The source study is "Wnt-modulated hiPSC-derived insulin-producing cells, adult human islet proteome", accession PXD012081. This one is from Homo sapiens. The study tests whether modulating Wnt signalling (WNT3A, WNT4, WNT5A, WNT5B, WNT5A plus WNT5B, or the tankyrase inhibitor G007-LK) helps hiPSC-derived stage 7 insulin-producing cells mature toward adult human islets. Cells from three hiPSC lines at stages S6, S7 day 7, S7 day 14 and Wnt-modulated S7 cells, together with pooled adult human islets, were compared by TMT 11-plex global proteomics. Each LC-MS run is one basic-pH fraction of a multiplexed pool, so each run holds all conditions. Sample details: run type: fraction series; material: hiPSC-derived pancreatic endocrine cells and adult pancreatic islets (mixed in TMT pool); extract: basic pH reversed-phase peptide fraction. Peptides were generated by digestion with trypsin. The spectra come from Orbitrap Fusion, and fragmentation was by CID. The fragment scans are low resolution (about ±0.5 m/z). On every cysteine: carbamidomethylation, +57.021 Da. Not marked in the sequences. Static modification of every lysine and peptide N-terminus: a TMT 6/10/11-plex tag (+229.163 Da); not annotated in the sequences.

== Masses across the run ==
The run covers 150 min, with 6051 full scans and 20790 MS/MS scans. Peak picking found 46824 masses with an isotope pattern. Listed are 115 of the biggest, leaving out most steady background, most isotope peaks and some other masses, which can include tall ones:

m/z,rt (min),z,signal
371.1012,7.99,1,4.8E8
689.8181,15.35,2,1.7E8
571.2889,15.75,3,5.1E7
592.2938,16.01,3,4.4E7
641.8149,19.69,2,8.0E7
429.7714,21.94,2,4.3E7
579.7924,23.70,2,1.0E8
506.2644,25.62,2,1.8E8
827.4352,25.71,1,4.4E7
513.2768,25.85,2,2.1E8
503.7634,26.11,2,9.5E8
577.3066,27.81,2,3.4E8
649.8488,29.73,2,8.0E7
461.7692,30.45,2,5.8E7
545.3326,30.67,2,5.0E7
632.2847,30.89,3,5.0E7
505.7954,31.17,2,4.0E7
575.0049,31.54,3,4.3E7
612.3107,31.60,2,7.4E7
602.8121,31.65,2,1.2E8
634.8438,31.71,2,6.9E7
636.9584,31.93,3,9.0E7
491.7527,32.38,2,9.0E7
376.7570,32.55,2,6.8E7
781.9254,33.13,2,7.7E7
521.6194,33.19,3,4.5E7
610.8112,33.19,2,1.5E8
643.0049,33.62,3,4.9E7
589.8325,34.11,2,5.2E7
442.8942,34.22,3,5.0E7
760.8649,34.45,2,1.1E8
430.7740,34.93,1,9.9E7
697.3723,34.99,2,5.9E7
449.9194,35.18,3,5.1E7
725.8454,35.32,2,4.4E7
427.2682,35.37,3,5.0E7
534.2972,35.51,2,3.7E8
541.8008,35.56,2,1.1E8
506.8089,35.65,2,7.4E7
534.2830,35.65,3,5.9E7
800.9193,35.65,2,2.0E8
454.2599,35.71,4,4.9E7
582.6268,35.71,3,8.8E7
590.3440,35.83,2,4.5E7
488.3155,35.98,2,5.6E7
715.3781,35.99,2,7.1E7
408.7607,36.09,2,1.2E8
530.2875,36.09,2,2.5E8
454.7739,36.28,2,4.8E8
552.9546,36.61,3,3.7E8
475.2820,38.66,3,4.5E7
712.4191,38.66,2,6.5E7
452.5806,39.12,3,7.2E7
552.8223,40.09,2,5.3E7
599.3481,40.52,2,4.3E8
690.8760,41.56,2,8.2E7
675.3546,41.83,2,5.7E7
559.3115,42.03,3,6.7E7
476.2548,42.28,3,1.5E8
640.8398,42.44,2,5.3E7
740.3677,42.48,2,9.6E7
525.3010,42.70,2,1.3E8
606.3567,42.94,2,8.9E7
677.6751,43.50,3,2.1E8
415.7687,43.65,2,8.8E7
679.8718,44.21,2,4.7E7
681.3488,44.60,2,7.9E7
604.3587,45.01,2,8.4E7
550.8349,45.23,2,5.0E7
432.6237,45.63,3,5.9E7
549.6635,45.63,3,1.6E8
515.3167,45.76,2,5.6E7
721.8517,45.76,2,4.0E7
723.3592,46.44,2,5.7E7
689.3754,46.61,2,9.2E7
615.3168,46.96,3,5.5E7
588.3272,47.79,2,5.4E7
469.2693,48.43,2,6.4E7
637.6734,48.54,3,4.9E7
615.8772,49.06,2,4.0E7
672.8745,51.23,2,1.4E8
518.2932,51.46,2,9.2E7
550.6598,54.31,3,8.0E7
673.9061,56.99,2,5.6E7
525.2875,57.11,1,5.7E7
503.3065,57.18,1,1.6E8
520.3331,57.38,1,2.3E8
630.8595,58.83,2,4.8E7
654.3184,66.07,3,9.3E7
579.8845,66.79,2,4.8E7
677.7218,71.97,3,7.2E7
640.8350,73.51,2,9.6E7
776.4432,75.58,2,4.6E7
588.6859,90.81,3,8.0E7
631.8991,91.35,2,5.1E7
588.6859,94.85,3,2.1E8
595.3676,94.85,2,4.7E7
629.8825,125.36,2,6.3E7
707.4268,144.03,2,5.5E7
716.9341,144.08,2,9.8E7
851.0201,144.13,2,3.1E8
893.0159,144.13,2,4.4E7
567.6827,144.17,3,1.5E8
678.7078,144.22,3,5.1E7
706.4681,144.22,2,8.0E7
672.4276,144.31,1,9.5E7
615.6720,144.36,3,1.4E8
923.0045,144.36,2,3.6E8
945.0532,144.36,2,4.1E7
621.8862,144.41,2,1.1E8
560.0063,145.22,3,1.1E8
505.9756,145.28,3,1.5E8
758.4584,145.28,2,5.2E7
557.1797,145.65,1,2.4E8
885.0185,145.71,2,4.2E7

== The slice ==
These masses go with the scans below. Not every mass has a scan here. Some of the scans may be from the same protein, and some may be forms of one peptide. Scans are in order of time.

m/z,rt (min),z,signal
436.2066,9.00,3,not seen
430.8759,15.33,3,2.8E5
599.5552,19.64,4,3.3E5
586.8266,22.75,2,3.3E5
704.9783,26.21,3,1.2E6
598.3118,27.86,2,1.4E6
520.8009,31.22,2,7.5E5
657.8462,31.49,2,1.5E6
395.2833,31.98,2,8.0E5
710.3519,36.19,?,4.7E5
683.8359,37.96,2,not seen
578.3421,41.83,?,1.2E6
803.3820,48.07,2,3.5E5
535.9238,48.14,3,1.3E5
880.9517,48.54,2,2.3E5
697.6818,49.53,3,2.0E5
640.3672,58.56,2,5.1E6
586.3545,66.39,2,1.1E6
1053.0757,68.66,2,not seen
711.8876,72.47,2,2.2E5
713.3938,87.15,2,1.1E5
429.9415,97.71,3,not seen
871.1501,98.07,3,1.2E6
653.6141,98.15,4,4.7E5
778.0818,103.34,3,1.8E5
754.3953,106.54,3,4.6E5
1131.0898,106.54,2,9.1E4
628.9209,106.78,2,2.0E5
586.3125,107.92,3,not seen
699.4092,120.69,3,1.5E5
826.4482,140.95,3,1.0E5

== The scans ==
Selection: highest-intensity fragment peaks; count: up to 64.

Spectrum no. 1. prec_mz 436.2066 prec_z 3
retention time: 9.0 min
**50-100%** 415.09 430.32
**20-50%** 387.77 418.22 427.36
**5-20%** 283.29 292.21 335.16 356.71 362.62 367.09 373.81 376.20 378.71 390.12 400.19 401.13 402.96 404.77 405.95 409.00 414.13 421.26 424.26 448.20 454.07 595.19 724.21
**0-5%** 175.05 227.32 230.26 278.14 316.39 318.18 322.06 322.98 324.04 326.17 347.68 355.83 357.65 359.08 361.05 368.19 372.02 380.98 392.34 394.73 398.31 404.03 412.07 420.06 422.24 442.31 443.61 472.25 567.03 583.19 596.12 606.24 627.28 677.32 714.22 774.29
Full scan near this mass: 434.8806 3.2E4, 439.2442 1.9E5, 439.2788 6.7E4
Top candidate: HSEEM[+15.9949]ICR (confidence 0.99)
Source protein: E3 ubiquitin-protein ligase RNF213 (RNF213, Q63HN8)
Fragment ions: [(175.05, "y1"), (292.21, "b3(2+)"), (335.16, "y2"), (356.71, "b4(2+)"), (367.09, "b1"), (368.19, "b1 M+1"), (418.22, "y6-H2O(2+)"), (421.26, "b5-H2O(2+)"), (427.36, "y6(2+)"), (448.20, "y3"), (454.07, "b2"), (583.19, "b3"), (595.19, "y4"), (596.12, "y4 M+1"), (724.21, "y5")]

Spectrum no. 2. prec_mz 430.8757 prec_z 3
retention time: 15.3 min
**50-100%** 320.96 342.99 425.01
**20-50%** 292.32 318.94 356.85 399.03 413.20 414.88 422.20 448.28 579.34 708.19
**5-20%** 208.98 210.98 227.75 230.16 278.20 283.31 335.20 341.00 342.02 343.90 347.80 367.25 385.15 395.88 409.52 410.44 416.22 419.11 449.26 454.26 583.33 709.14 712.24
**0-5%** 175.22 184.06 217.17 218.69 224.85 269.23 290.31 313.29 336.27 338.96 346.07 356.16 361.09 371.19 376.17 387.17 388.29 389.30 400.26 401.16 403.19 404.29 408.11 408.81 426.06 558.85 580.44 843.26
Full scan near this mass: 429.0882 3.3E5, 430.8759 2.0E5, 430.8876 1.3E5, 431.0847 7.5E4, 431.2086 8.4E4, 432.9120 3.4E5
Compared with scan 1, this peptide measures about 15.99 Da lighter. Shared peaks include scan 1's b1, b2, b3, b3(2+), b4(2+), y1, y2 and y3. Shifted by that mass, divided by the ion's charge: scan 1's y4 to 579.34, y6(2+) to 419.11.
Top candidate: HSEEMICR (confidence 0.99)
Source protein: E3 ubiquitin-protein ligase RNF213 (RNF213, Q63HN8)
Fragment ions: [(175.22, "y1"), (290.31, "y4(2+)"), (292.32, "b3(2+)"), (335.20, "y2"), (347.80, "b4-H2O(2+)"), (356.85, "b4(2+)"), (367.25, "b1"), (413.20, "b5-H2O(2+)"), (419.11, "y6(2+)"), (422.20, "b5(2+)"), (425.01, "prec-H2O(3+)"), (448.28, "y3"), (449.26, "y3 M+1"), (454.26, "b2"), (558.85, "b7(2+)"), (579.34, "y4"), (580.44, "y4 M+1"), (583.33, "b3")]

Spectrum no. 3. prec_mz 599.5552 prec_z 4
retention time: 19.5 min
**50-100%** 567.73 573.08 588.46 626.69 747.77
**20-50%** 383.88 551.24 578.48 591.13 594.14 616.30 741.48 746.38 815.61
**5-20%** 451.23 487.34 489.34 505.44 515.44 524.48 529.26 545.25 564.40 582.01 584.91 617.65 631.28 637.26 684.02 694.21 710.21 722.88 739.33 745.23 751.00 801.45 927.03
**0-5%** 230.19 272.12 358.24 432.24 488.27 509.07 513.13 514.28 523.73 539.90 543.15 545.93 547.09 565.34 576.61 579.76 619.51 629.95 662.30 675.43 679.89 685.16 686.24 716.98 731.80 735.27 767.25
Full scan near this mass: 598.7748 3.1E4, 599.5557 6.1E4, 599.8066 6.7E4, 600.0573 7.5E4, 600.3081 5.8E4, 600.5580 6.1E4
Top candidate: QEEERQDGGQNESFKR (confidence 0.99)
Source protein: Probable ATP-dependent RNA helicase DDX46 (DDX46, Q7L014)
Fragment ions: [(358.24, "b1"), (383.88, "y4(2+)"), (451.23, "b5(2+)"), (487.34, "b2"), (488.27, "b2 M+1"), (551.24, "y12(3+)"), (573.08, "b7(2+)"), (588.46, "a3"), (594.14, "y13(3+)"), (616.30, "b3"), (626.69, "y9(2+)"), (629.95, "b9(2+)"), (637.26, "y14(3+)"), (684.02, "y10(2+)"), (694.21, "b10(2+)"), (739.33, "y11-NH3(2+) or y11-H2O(2+)"), (741.48, "b15(3+)"), (745.23, "b4"), (747.77, "y11(2+)"), (751.00, "b11(2+)"), (815.61, "b12(2+)")]

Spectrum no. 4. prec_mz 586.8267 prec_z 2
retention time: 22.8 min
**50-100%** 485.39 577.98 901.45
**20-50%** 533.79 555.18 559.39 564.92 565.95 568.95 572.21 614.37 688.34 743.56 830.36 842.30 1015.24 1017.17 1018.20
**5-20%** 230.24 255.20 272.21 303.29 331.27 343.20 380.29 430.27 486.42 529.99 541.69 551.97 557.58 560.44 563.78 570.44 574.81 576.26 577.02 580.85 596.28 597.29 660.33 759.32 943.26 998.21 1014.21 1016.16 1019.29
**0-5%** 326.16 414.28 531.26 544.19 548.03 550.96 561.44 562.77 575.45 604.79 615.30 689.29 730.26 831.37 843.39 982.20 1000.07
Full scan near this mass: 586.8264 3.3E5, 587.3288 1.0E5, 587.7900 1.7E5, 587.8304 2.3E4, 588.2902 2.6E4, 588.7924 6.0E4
Top candidate: TVEEAAAPR (confidence 0.99)
Source protein: Calcium/calmodulin-dependent protein kinase type IV (CAMK4, Q16566)
Fragment ions: [(255.20, "y2-NH3"), (272.21, "y2"), (303.29, "a1"), (326.16, "y3-NH3"), (331.27, "b1"), (343.20, "y3"), (414.28, "y4"), (430.27, "b2"), (485.39, "y5"), (486.42, "y5 M+1"), (531.26, "a3"), (559.39, "b3"), (560.44, "b3 M+1"), (577.98, "prec-H2O(2+)"), (596.28, "y6-H2O"), (614.37, "y6"), (615.30, "y6 M+1"), (660.33, "a4"), (688.34, "b4"), (689.29, "b4 M+1"), (743.56, "y7"), (759.32, "b5"), (830.36, "b6"), (831.37, "b6 M+1"), (842.30, "y8"), (843.39, "y8 M+1"), (901.45, "b7")]

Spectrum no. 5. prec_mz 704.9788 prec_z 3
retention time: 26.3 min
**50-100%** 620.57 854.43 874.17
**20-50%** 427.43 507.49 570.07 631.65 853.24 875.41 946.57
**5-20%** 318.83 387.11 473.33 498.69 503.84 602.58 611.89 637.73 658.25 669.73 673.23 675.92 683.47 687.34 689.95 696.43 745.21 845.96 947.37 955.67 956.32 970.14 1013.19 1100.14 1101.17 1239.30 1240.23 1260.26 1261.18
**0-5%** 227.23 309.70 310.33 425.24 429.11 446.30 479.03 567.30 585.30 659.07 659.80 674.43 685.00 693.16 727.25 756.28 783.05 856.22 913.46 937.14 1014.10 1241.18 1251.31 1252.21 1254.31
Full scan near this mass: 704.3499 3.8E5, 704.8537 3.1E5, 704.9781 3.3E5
Top candidate: GPNCSEPECPGNCHLR (confidence 0.99)
Source protein: Tenascin (TNC, P24821)
Fragment ions: [(498.69, "y8-NH3(2+)"), (507.49, "y8(2+)"), (620.57, "y10(2+)"), (658.25, "b4"), (659.07, "b4 M+1"), (745.21, "b5"), (853.24, "y7"), (874.17, "b6"), (970.14, "b15(2+)"), (1013.19, "y8"), (1014.10, "y8 M+1"), (1239.30, "y10"), (1240.23, "y10 M+1"), (1260.26, "b9"), (1261.18, "b9 M+1")]

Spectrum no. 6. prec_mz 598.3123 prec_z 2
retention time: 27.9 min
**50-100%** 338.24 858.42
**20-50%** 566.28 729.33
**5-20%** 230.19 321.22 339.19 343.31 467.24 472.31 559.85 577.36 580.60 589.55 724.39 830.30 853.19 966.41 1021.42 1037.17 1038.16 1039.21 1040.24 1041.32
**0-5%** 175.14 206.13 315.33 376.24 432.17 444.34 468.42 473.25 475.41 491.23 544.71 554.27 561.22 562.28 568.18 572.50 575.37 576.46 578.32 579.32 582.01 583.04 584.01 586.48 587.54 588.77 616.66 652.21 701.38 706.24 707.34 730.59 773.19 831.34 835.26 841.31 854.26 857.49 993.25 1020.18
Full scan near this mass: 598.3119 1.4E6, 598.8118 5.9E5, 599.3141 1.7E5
Top candidate: LEQEEYR (confidence 0.98)
Source protein: Unconventional myosin-IXa (MYO9A, B2RTY4)
Fragment ions: [(175.14, "y1"), (315.33, "a1"), (321.22, "y2-NH3"), (338.24, "y2"), (343.31, "b1"), (444.34, "a2"), (467.24, "y3"), (468.42, "y3 M+1"), (472.31, "b2"), (473.25, "b2 M+1"), (572.50, "a3"), (589.55, "prec-H2O(2+)"), (701.38, "a4"), (706.24, "y5-H2O"), (724.39, "y5"), (729.33, "b4"), (853.19, "y6"), (854.26, "y6 M+1"), (858.42, "b5"), (1021.42, "b6")]

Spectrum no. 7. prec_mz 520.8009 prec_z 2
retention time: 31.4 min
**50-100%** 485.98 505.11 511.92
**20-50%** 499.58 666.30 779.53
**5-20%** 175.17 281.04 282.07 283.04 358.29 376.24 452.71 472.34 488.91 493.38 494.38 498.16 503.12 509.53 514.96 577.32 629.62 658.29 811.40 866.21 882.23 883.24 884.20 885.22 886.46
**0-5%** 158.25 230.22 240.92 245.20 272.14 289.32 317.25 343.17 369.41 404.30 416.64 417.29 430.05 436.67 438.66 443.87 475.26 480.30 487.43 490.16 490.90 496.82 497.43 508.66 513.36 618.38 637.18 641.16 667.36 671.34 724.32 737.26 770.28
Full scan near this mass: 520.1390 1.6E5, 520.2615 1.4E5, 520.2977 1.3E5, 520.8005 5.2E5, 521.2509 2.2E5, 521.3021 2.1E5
Top candidate: SSVYLSR (confidence 0.98)
Source protein: Elongator complex protein 1 (ELP1, O95163) (or a close relative)
Fragment ions: [(175.17, "y1"), (317.25, "b1"), (376.24, "a2"), (404.30, "b2"), (475.26, "a3"), (503.12, "b3"), (511.92, "prec-H2O(2+)"), (666.30, "b4"), (667.36, "b4 M+1"), (724.32, "y6"), (779.53, "b5"), (866.21, "b6")]

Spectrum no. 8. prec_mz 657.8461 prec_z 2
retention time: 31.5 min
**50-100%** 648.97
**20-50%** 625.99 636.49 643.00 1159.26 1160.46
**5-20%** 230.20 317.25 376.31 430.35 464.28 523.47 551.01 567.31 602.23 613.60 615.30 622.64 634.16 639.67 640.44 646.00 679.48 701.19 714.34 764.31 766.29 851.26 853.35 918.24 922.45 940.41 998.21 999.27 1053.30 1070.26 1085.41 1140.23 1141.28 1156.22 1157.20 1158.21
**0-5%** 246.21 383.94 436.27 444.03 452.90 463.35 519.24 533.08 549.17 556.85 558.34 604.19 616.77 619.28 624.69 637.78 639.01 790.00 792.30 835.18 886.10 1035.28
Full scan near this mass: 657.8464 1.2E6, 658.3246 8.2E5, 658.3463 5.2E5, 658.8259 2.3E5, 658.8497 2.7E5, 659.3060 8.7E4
Top candidate: SFSQSSSLSR (confidence 0.99)
Source protein: Zinc finger protein 655 (ZNF655, Q8N720)
Fragment ions: [(317.25, "b1"), (436.27, "a2"), (464.28, "b2"), (533.08, "b3-H2O"), (549.17, "y5"), (551.01, "b3"), (619.28, "y6-NH3"), (636.49, "y6"), (648.97, "prec-H2O(2+)"), (679.48, "b4"), (764.31, "y7"), (766.29, "b5"), (851.26, "y8"), (853.35, "b6"), (922.45, "b7-H2O"), (940.41, "b7"), (998.21, "y9"), (1053.30, "b8")]

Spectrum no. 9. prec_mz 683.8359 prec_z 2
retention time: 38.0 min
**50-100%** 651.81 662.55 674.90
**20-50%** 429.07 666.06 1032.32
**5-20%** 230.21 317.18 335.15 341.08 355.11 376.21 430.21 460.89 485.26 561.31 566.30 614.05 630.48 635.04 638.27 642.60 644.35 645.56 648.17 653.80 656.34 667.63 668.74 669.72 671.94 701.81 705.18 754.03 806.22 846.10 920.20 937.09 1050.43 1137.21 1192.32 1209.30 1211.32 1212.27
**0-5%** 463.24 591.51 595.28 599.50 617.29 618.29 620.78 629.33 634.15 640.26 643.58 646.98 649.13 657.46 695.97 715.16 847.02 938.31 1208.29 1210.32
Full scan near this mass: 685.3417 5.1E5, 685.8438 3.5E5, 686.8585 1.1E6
Top candidate: SLMTPSGECR (confidence 0.99)
Source protein: MAGE-like protein 2 (MAGEL2, Q9UJ55)
Fragment ions: [(317.18, "b1"), (335.15, "y2"), (561.31, "b3"), (634.15, "a4"), (644.35, "b4-H2O"), (662.55, "b4"), (674.90, "prec-H2O(2+)"), (705.18, "y6"), (806.22, "y7"), (920.20, "y8-NH3"), (937.09, "y8"), (1032.32, "b8"), (1050.43, "y9"), (1192.32, "b9")]

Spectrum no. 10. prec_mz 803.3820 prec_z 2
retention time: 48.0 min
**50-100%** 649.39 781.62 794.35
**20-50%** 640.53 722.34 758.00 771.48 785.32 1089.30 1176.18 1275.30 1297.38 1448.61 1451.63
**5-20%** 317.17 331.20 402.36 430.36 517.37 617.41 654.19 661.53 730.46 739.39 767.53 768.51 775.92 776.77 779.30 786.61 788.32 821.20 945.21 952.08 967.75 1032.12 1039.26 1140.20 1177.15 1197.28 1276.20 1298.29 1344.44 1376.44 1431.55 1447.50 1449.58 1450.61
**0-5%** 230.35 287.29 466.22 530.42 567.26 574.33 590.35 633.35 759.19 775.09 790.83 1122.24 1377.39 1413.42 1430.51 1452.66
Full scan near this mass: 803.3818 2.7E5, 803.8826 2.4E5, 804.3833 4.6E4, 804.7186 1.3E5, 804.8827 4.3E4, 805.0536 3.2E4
Top candidate: TVSGSCMSTGFSR (confidence 0.99)
Source protein: BRCA1-A complex subunit Abraxas 1 (ABRAXAS1, Q6UWZ7)
Fragment ions: [(331.20, "b1"), (430.36, "b2"), (466.22, "y4"), (517.37, "b3"), (567.26, "y5"), (574.33, "b4"), (633.35, "a5"), (654.19, "y6"), (661.53, "b5"), (785.32, "y7"), (794.35, "prec-H2O(2+)"), (821.20, "b6"), (945.21, "y8"), (952.08, "b7"), (1032.12, "y9"), (1039.26, "b8"), (1089.30, "y10"), (1122.24, "b9-H2O"), (1140.20, "b9"), (1176.18, "y11"), (1177.15, "y11 M+1"), (1197.28, "b10"), (1275.30, "y12"), (1276.20, "y12 M+1"), (1344.44, "b11"), (1413.42, "b12-H2O"), (1431.55, "b12")]

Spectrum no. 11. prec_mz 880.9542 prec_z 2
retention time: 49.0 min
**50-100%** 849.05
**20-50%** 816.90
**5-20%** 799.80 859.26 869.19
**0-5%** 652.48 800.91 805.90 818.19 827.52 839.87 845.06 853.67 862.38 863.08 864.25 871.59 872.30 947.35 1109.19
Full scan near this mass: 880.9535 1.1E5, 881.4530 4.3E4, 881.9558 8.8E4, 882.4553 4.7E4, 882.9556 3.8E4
Top candidate: M[+15.9949]AQELYM[+15.9949]EQK (confidence 0.60)
Source protein: Eukaryotic translation initiation factor 3 subunit B (EIF3B, P55884), if the peptide is right
Fragment ions: -

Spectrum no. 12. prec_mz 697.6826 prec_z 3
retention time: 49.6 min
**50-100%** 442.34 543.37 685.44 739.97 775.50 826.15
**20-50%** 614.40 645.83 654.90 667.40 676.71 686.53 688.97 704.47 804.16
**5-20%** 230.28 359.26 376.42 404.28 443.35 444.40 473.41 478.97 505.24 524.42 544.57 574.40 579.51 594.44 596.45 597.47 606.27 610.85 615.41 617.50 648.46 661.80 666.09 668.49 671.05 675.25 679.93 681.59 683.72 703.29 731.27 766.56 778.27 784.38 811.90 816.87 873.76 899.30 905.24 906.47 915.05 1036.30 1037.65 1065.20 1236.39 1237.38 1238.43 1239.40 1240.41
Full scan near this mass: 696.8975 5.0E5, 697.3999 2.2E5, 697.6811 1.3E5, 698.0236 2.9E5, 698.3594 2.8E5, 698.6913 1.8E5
Top candidate: unidentified

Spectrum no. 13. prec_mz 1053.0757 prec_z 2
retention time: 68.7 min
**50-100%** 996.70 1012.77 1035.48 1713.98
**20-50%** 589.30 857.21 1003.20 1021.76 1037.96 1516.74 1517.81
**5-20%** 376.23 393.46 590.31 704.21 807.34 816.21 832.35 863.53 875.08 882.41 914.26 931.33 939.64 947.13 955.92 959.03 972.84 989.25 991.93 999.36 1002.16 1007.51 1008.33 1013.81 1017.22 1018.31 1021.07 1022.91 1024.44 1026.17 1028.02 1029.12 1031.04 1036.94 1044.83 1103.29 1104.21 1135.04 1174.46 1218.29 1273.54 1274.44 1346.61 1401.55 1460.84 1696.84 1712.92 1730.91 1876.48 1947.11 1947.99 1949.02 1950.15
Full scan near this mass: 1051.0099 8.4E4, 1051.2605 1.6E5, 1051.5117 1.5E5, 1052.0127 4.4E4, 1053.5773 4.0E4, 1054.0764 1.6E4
Top candidate: YPVGNNQTAVQDNVK (confidence 0.99)
Source protein: Aquaporin-1 (AQP1, P29972)
Fragment ions: [(376.23, "y1"), (589.30, "y3 or b3"), (704.21, "y4"), (832.35, "y5"), (857.21, "b6-NH3 or y14(2+)"), (914.26, "y6-NH3"), (931.33, "y6"), (1002.16, "b7 or y7"), (1103.29, "b8 or y8"), (1174.46, "b9"), (1273.54, "b10"), (1274.44, "b10 M+1"), (1401.55, "b11"), (1516.74, "y12 or b12"), (1712.92, "y14")]

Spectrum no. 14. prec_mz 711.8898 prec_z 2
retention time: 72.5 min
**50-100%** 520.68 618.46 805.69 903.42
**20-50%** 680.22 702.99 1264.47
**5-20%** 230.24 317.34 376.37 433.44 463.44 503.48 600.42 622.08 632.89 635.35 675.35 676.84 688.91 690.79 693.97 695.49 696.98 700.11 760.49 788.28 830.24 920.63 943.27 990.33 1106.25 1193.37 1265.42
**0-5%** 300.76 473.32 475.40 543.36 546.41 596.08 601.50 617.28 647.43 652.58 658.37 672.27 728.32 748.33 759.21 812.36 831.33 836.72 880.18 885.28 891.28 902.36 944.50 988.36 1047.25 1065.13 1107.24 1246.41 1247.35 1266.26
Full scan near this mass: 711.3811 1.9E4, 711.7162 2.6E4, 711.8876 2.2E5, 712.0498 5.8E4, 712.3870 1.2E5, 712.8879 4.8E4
Top candidate: SWDGLDSGK (confidence 0.90)
Source protein: Phosphatidylethanolamine-binding protein 1 (PEBP1, P30086)
Fragment ions: [(317.34, "b1"), (376.37, "y1"), (433.44, "y2"), (475.40, "a2"), (520.68, "y3"), (600.42, "b3-H2O"), (601.50, "b3-H2O M+1"), (618.46, "b3"), (635.35, "y4"), (647.43, "a4"), (675.35, "b4"), (702.99, "prec-H2O(2+)"), (760.49, "a5"), (805.69, "y6"), (903.42, "b6"), (920.63, "y7"), (990.33, "b7")]

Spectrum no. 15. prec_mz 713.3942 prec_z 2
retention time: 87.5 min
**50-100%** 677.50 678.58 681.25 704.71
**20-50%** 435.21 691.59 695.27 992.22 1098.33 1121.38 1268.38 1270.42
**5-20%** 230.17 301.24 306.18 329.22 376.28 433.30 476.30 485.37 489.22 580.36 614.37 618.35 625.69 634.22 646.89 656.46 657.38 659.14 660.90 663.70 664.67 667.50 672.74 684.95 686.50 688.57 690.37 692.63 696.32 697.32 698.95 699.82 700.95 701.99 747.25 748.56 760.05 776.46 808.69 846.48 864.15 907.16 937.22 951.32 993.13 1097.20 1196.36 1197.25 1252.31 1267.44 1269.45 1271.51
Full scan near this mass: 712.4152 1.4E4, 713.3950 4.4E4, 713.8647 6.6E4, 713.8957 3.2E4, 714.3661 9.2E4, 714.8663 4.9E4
Top candidate: VCEEVFGK (confidence 0.99)
Source protein: A disintegrin and metalloproteinase with thrombospondin motifs 15 (ADAMTS15, Q8TE58)
Fragment ions: [(301.24, "a1"), (329.22, "b1"), (376.28, "y1"), (433.30, "y2"), (489.22, "b2"), (580.36, "y3"), (618.35, "b3"), (704.71, "prec-H2O(2+)"), (747.25, "b4"), (808.69, "y5"), (846.48, "b5")]

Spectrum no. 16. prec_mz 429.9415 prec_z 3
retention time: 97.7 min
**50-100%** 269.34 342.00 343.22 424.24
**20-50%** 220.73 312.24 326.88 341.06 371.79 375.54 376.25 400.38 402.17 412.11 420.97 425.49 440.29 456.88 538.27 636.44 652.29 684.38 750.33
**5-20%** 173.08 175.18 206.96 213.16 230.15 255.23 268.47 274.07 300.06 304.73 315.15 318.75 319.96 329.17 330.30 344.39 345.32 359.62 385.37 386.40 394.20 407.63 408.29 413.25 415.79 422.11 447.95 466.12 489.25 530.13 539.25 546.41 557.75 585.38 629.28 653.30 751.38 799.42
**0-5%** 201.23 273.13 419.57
Top candidate: LPPVNLIHR (confidence 0.99)
Source protein: Developmental pluripotency-associated protein 4 (DPPA4, Q7L190)
Fragment ions: [(175.18, "y1"), (213.16, "y3(2+)"), (269.34, "b3(2+) or y4(2+)"), (312.24, "y2"), (315.15, "a1"), (318.75, "b4(2+)"), (326.88, "y5(2+)"), (408.29, "y3-NH3"), (412.11, "a2"), (424.24, "prec-H2O(3+)"), (440.29, "b2"), (489.25, "b7(2+)"), (538.27, "y4"), (539.25, "y4 M+1"), (557.75, "b8(2+)"), (636.44, "b4"), (652.29, "y5"), (653.30, "y5 M+1"), (750.33, "b5")]

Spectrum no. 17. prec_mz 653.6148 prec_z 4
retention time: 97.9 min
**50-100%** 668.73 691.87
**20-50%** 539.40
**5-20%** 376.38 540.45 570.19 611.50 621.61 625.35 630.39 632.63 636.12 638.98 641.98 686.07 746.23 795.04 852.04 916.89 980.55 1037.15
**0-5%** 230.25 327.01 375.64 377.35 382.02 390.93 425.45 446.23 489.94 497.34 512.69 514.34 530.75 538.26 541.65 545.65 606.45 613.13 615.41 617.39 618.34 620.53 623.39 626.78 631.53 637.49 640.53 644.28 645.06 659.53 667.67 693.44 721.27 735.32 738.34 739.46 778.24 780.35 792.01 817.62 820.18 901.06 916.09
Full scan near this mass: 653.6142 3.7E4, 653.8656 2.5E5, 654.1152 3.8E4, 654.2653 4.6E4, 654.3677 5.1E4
Top candidate: NYVDGAEKPGVNEQLYK (confidence 0.99)
Source protein: Dedicator of cytokinesis protein 1 (DOCK1, Q14185)
Fragment ions: [(376.38, "y1"), (377.35, "y1 M+1"), (539.40, "y2"), (540.45, "y2 M+1"), (606.45, "b3"), (625.35, "y13-H2O(3+) or y13-NH3(3+)"), (638.98, "y9(2+)"), (668.73, "b8(2+)"), (721.27, "b4"), (780.35, "y4"), (795.04, "b11(2+)"), (852.04, "b12(2+)"), (980.55, "b14(2+)"), (1037.15, "b15(2+)")]

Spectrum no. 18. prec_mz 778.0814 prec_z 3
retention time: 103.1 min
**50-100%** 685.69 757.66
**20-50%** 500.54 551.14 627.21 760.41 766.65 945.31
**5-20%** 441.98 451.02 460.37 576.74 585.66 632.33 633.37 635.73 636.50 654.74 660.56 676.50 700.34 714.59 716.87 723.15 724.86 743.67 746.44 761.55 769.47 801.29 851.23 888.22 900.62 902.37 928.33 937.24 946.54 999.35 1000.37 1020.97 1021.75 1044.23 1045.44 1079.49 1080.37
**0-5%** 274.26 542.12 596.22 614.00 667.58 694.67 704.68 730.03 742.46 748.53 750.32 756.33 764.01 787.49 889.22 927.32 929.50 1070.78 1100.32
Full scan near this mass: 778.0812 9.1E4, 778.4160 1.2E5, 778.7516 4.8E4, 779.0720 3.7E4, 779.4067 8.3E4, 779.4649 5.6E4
Top candidate: QEAAASLVTSTVGQQN[+0.9840]GSVVR (confidence 0.90)
Source protein: Host cell factor 1 (HCFC1, P51610)
Fragment ions: [(274.26, "y2"), (460.37, "y4"), (551.14, "b9(2+)"), (632.33, "y6"), (633.37, "y6 M+1"), (667.58, "y13(2+)"), (685.69, "b12-H2O(2+)"), (700.34, "b5"), (716.87, "y14(2+)"), (742.46, "y7-H2O"), (760.41, "y7"), (761.55, "y7 M+1"), (769.47, "b6-H2O"), (787.49, "b6"), (851.23, "b15(2+)"), (888.22, "y18(2+) or y8"), (900.62, "b7"), (937.24, "b17(2+)"), (945.31, "y9"), (1079.49, "b20(2+)")]

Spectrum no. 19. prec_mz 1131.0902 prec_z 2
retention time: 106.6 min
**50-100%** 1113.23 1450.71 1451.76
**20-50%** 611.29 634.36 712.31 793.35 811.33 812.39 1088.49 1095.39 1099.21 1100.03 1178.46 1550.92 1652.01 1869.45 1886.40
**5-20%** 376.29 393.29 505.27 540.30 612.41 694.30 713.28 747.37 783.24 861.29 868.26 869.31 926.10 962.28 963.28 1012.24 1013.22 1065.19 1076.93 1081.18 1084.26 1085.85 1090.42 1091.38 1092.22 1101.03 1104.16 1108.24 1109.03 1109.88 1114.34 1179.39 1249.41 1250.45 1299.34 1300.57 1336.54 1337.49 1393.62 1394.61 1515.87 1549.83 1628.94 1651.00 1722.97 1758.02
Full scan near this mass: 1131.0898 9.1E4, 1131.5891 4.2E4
Top candidate: YFATVGGSASETNIEEK (confidence 0.99)
Source protein: Unconventional myosin-Vb (MYO5B, Q9ULV0)
Fragment ions: [(376.29, "y1"), (393.29, "b1"), (505.27, "y2"), (540.30, "b2"), (611.29, "b3"), (634.36, "y3"), (694.30, "b4-H2O"), (712.31, "b4"), (713.28, "b4 M+1"), (747.37, "y4"), (793.35, "b5-H2O"), (811.33, "b5"), (926.10, "y16-H2O(2+)"), (1178.46, "y8"), (1179.39, "y8 M+1"), (1336.54, "y10"), (1337.49, "y10 M+1"), (1393.62, "y11"), (1394.61, "y11 M+1"), (1450.71, "y12"), (1549.83, "y13")]

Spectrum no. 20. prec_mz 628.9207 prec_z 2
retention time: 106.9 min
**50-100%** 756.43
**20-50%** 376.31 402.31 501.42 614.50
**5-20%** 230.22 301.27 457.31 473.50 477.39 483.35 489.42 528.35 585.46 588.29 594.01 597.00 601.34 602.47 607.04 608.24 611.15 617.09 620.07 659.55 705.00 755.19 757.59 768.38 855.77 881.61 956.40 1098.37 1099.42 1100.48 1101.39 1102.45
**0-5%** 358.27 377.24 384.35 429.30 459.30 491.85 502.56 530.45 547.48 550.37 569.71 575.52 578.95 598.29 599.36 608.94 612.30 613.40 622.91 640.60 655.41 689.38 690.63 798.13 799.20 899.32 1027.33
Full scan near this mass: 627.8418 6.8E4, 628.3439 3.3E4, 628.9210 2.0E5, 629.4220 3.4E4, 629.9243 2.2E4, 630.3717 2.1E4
Top candidate: ATVPGLLK (confidence 0.99)
Source protein: Myeloid-associated differentiation marker (MYADM, Q96S97)
Fragment ions: [(301.27, "b1"), (358.27, "y1-H2O"), (376.31, "y1"), (377.24, "y1 M+1"), (384.35, "b2-H2O"), (402.31, "b2"), (473.50, "a3"), (483.35, "b3-H2O"), (489.42, "y2"), (501.42, "b3"), (502.56, "b3 M+1"), (585.46, "y3-NH3"), (598.29, "b4"), (602.47, "y3"), (620.07, "prec-H2O(2+)"), (655.41, "b5"), (659.55, "y4"), (756.43, "y5"), (757.59, "y5 M+1"), (768.38, "b6"), (855.77, "y6"), (881.61, "b7")]

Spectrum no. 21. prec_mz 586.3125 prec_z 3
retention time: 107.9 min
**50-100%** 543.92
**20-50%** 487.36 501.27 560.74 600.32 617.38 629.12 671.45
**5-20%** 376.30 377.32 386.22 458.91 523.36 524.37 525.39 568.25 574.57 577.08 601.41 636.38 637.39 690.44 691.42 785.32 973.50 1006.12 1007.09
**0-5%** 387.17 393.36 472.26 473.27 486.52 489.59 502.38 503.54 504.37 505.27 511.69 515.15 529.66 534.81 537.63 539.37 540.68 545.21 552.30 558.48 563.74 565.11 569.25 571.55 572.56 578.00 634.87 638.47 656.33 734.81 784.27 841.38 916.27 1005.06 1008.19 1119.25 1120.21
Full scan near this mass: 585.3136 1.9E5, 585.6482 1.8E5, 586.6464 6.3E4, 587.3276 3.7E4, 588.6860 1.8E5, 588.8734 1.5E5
Top candidate: QNLAEMGLAVDPNR (confidence 0.99)
Source protein: Nucleolar protein 16 (NOP16, Q9Y3C1)
Fragment ions: [(386.22, "y3"), (387.17, "y3 M+1"), (472.26, "b2"), (487.36, "b7(2+)"), (501.27, "y4"), (502.38, "y4 M+1"), (534.81, "b8-H2O(2+)"), (543.92, "b8(2+)"), (600.32, "y5"), (601.41, "y5 M+1"), (629.12, "b10(2+)"), (656.33, "b4"), (671.45, "y6"), (691.42, "y13-H2O(2+)"), (841.38, "y8"), (973.50, "b7")]

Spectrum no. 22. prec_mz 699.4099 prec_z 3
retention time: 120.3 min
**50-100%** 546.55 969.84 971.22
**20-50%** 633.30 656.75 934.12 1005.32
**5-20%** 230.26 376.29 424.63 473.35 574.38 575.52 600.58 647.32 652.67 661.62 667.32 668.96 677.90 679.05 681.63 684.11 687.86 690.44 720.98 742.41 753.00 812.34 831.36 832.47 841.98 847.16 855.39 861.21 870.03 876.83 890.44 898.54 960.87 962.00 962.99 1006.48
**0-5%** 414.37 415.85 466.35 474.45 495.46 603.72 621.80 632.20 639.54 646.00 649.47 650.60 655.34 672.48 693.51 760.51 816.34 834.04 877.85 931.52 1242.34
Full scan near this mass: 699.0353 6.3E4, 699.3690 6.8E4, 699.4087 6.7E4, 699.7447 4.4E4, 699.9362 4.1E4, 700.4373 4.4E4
Top candidate: AINQYADMLNKK (confidence 0.99)
Source protein: Dedicator of cytokinesis protein 1 (DOCK1, Q14185)
Fragment ions: [(376.29, "y1"), (414.37, "b2"), (546.55, "y5(2+)"), (720.98, "y8(2+)"), (841.98, "y10(2+)"), (861.21, "b11(2+)"), (890.44, "b6"), (898.54, "y11(2+)"), (960.87, "y4"), (962.00, "y4 M+1"), (1005.32, "b7"), (1006.48, "b7 M+1")]

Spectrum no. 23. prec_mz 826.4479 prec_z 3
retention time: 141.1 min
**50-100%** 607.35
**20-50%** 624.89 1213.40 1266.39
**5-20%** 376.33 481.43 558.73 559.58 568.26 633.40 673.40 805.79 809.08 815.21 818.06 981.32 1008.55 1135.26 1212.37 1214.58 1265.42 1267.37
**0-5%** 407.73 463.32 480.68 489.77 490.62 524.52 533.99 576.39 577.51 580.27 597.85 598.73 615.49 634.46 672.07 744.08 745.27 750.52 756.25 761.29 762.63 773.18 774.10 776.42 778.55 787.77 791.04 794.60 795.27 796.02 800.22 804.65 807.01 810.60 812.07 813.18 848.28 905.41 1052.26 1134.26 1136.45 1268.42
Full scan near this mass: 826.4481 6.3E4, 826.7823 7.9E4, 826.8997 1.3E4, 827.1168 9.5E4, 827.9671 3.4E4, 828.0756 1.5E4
Top candidate: EQQESFSSLPPLGSQGLSK (confidence 0.99)
Source protein: Microtubule cross-linking factor 2 (MTCL2, O94964)
Fragment ions: [(376.33, "y1"), (463.32, "y2"), (607.35, "y10(2+)"), (750.52, "y13(2+)"), (761.29, "y5"), (815.21, "b13(2+) or y14-H2O(2+)"), (905.41, "y7"), (1212.37, "y10"), (1265.42, "b9")]

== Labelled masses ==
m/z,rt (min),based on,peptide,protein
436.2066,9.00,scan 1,HSEEM[+15.9949]ICR,RNF213
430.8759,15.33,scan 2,HSEEMICR,RNF213
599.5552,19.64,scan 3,QEEERQDGGQNESFKR,DDX46
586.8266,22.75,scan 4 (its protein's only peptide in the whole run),TVEEAAAPR,CAMK4 (rests on one peptide)
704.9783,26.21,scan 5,GPNCSEPECPGNCHLR,TNC
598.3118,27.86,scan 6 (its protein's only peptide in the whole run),LEQEEYR,MYO9A (rests on one peptide)
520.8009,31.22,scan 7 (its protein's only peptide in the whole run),SSVYLSR,ELP1 (or a close relative) (rests on one peptide)
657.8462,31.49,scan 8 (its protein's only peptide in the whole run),SFSQSSSLSR,ZNF655 (rests on one peptide)
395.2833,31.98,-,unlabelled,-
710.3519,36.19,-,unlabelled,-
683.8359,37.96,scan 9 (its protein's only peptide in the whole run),SLMTPSGECR,MAGEL2 (rests on one peptide)
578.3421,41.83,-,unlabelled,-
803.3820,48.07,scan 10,TVSGSCMSTGFSR,ABRAXAS1
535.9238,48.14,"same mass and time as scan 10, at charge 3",TVSGSCMSTGFSR,ABRAXAS1
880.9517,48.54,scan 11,M[+15.9949]AQELYM[+15.9949]EQK (uncertain),"EIF3B, if the peptide is right"
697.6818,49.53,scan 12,unlabelled,-
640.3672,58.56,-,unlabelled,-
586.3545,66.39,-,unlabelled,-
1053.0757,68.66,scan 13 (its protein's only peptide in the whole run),YPVGNNQTAVQDNVK,AQP1 (rests on one peptide)
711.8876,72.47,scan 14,SWDGLDSGK,PEBP1
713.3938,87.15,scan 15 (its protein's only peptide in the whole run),VCEEVFGK,ADAMTS15 (rests on one peptide)
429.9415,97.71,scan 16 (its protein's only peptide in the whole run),LPPVNLIHR,DPPA4 (rests on one peptide)
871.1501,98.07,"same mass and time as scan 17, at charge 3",NYVDGAEKPGVNEQLYK,DOCK1
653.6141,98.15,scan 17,NYVDGAEKPGVNEQLYK,DOCK1
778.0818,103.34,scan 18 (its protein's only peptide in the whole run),QEAAASLVTSTVGQQN[+0.9840]GSVVR,HCFC1 (rests on one peptide)
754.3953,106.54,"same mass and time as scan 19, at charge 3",YFATVGGSASETNIEEK,MYO5B
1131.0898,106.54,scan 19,YFATVGGSASETNIEEK,MYO5B
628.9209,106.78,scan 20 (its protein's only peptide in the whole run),ATVPGLLK,MYADM (rests on one peptide)
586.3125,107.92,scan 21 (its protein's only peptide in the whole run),QNLAEMGLAVDPNR,NOP16 (rests on one peptide)
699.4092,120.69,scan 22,AINQYADMLNKK,DOCK1
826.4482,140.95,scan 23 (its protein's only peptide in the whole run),EQQESFSSLPPLGSQGLSK,MTCL2 (rests on one peptide)

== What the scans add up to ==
- Scans 17 and 22: 2 peptides of Dedicator of cytokinesis protein 1 (DOCK1, Q14185). These scans cover residues 721-737 and 999-1010 of its 1865 residues.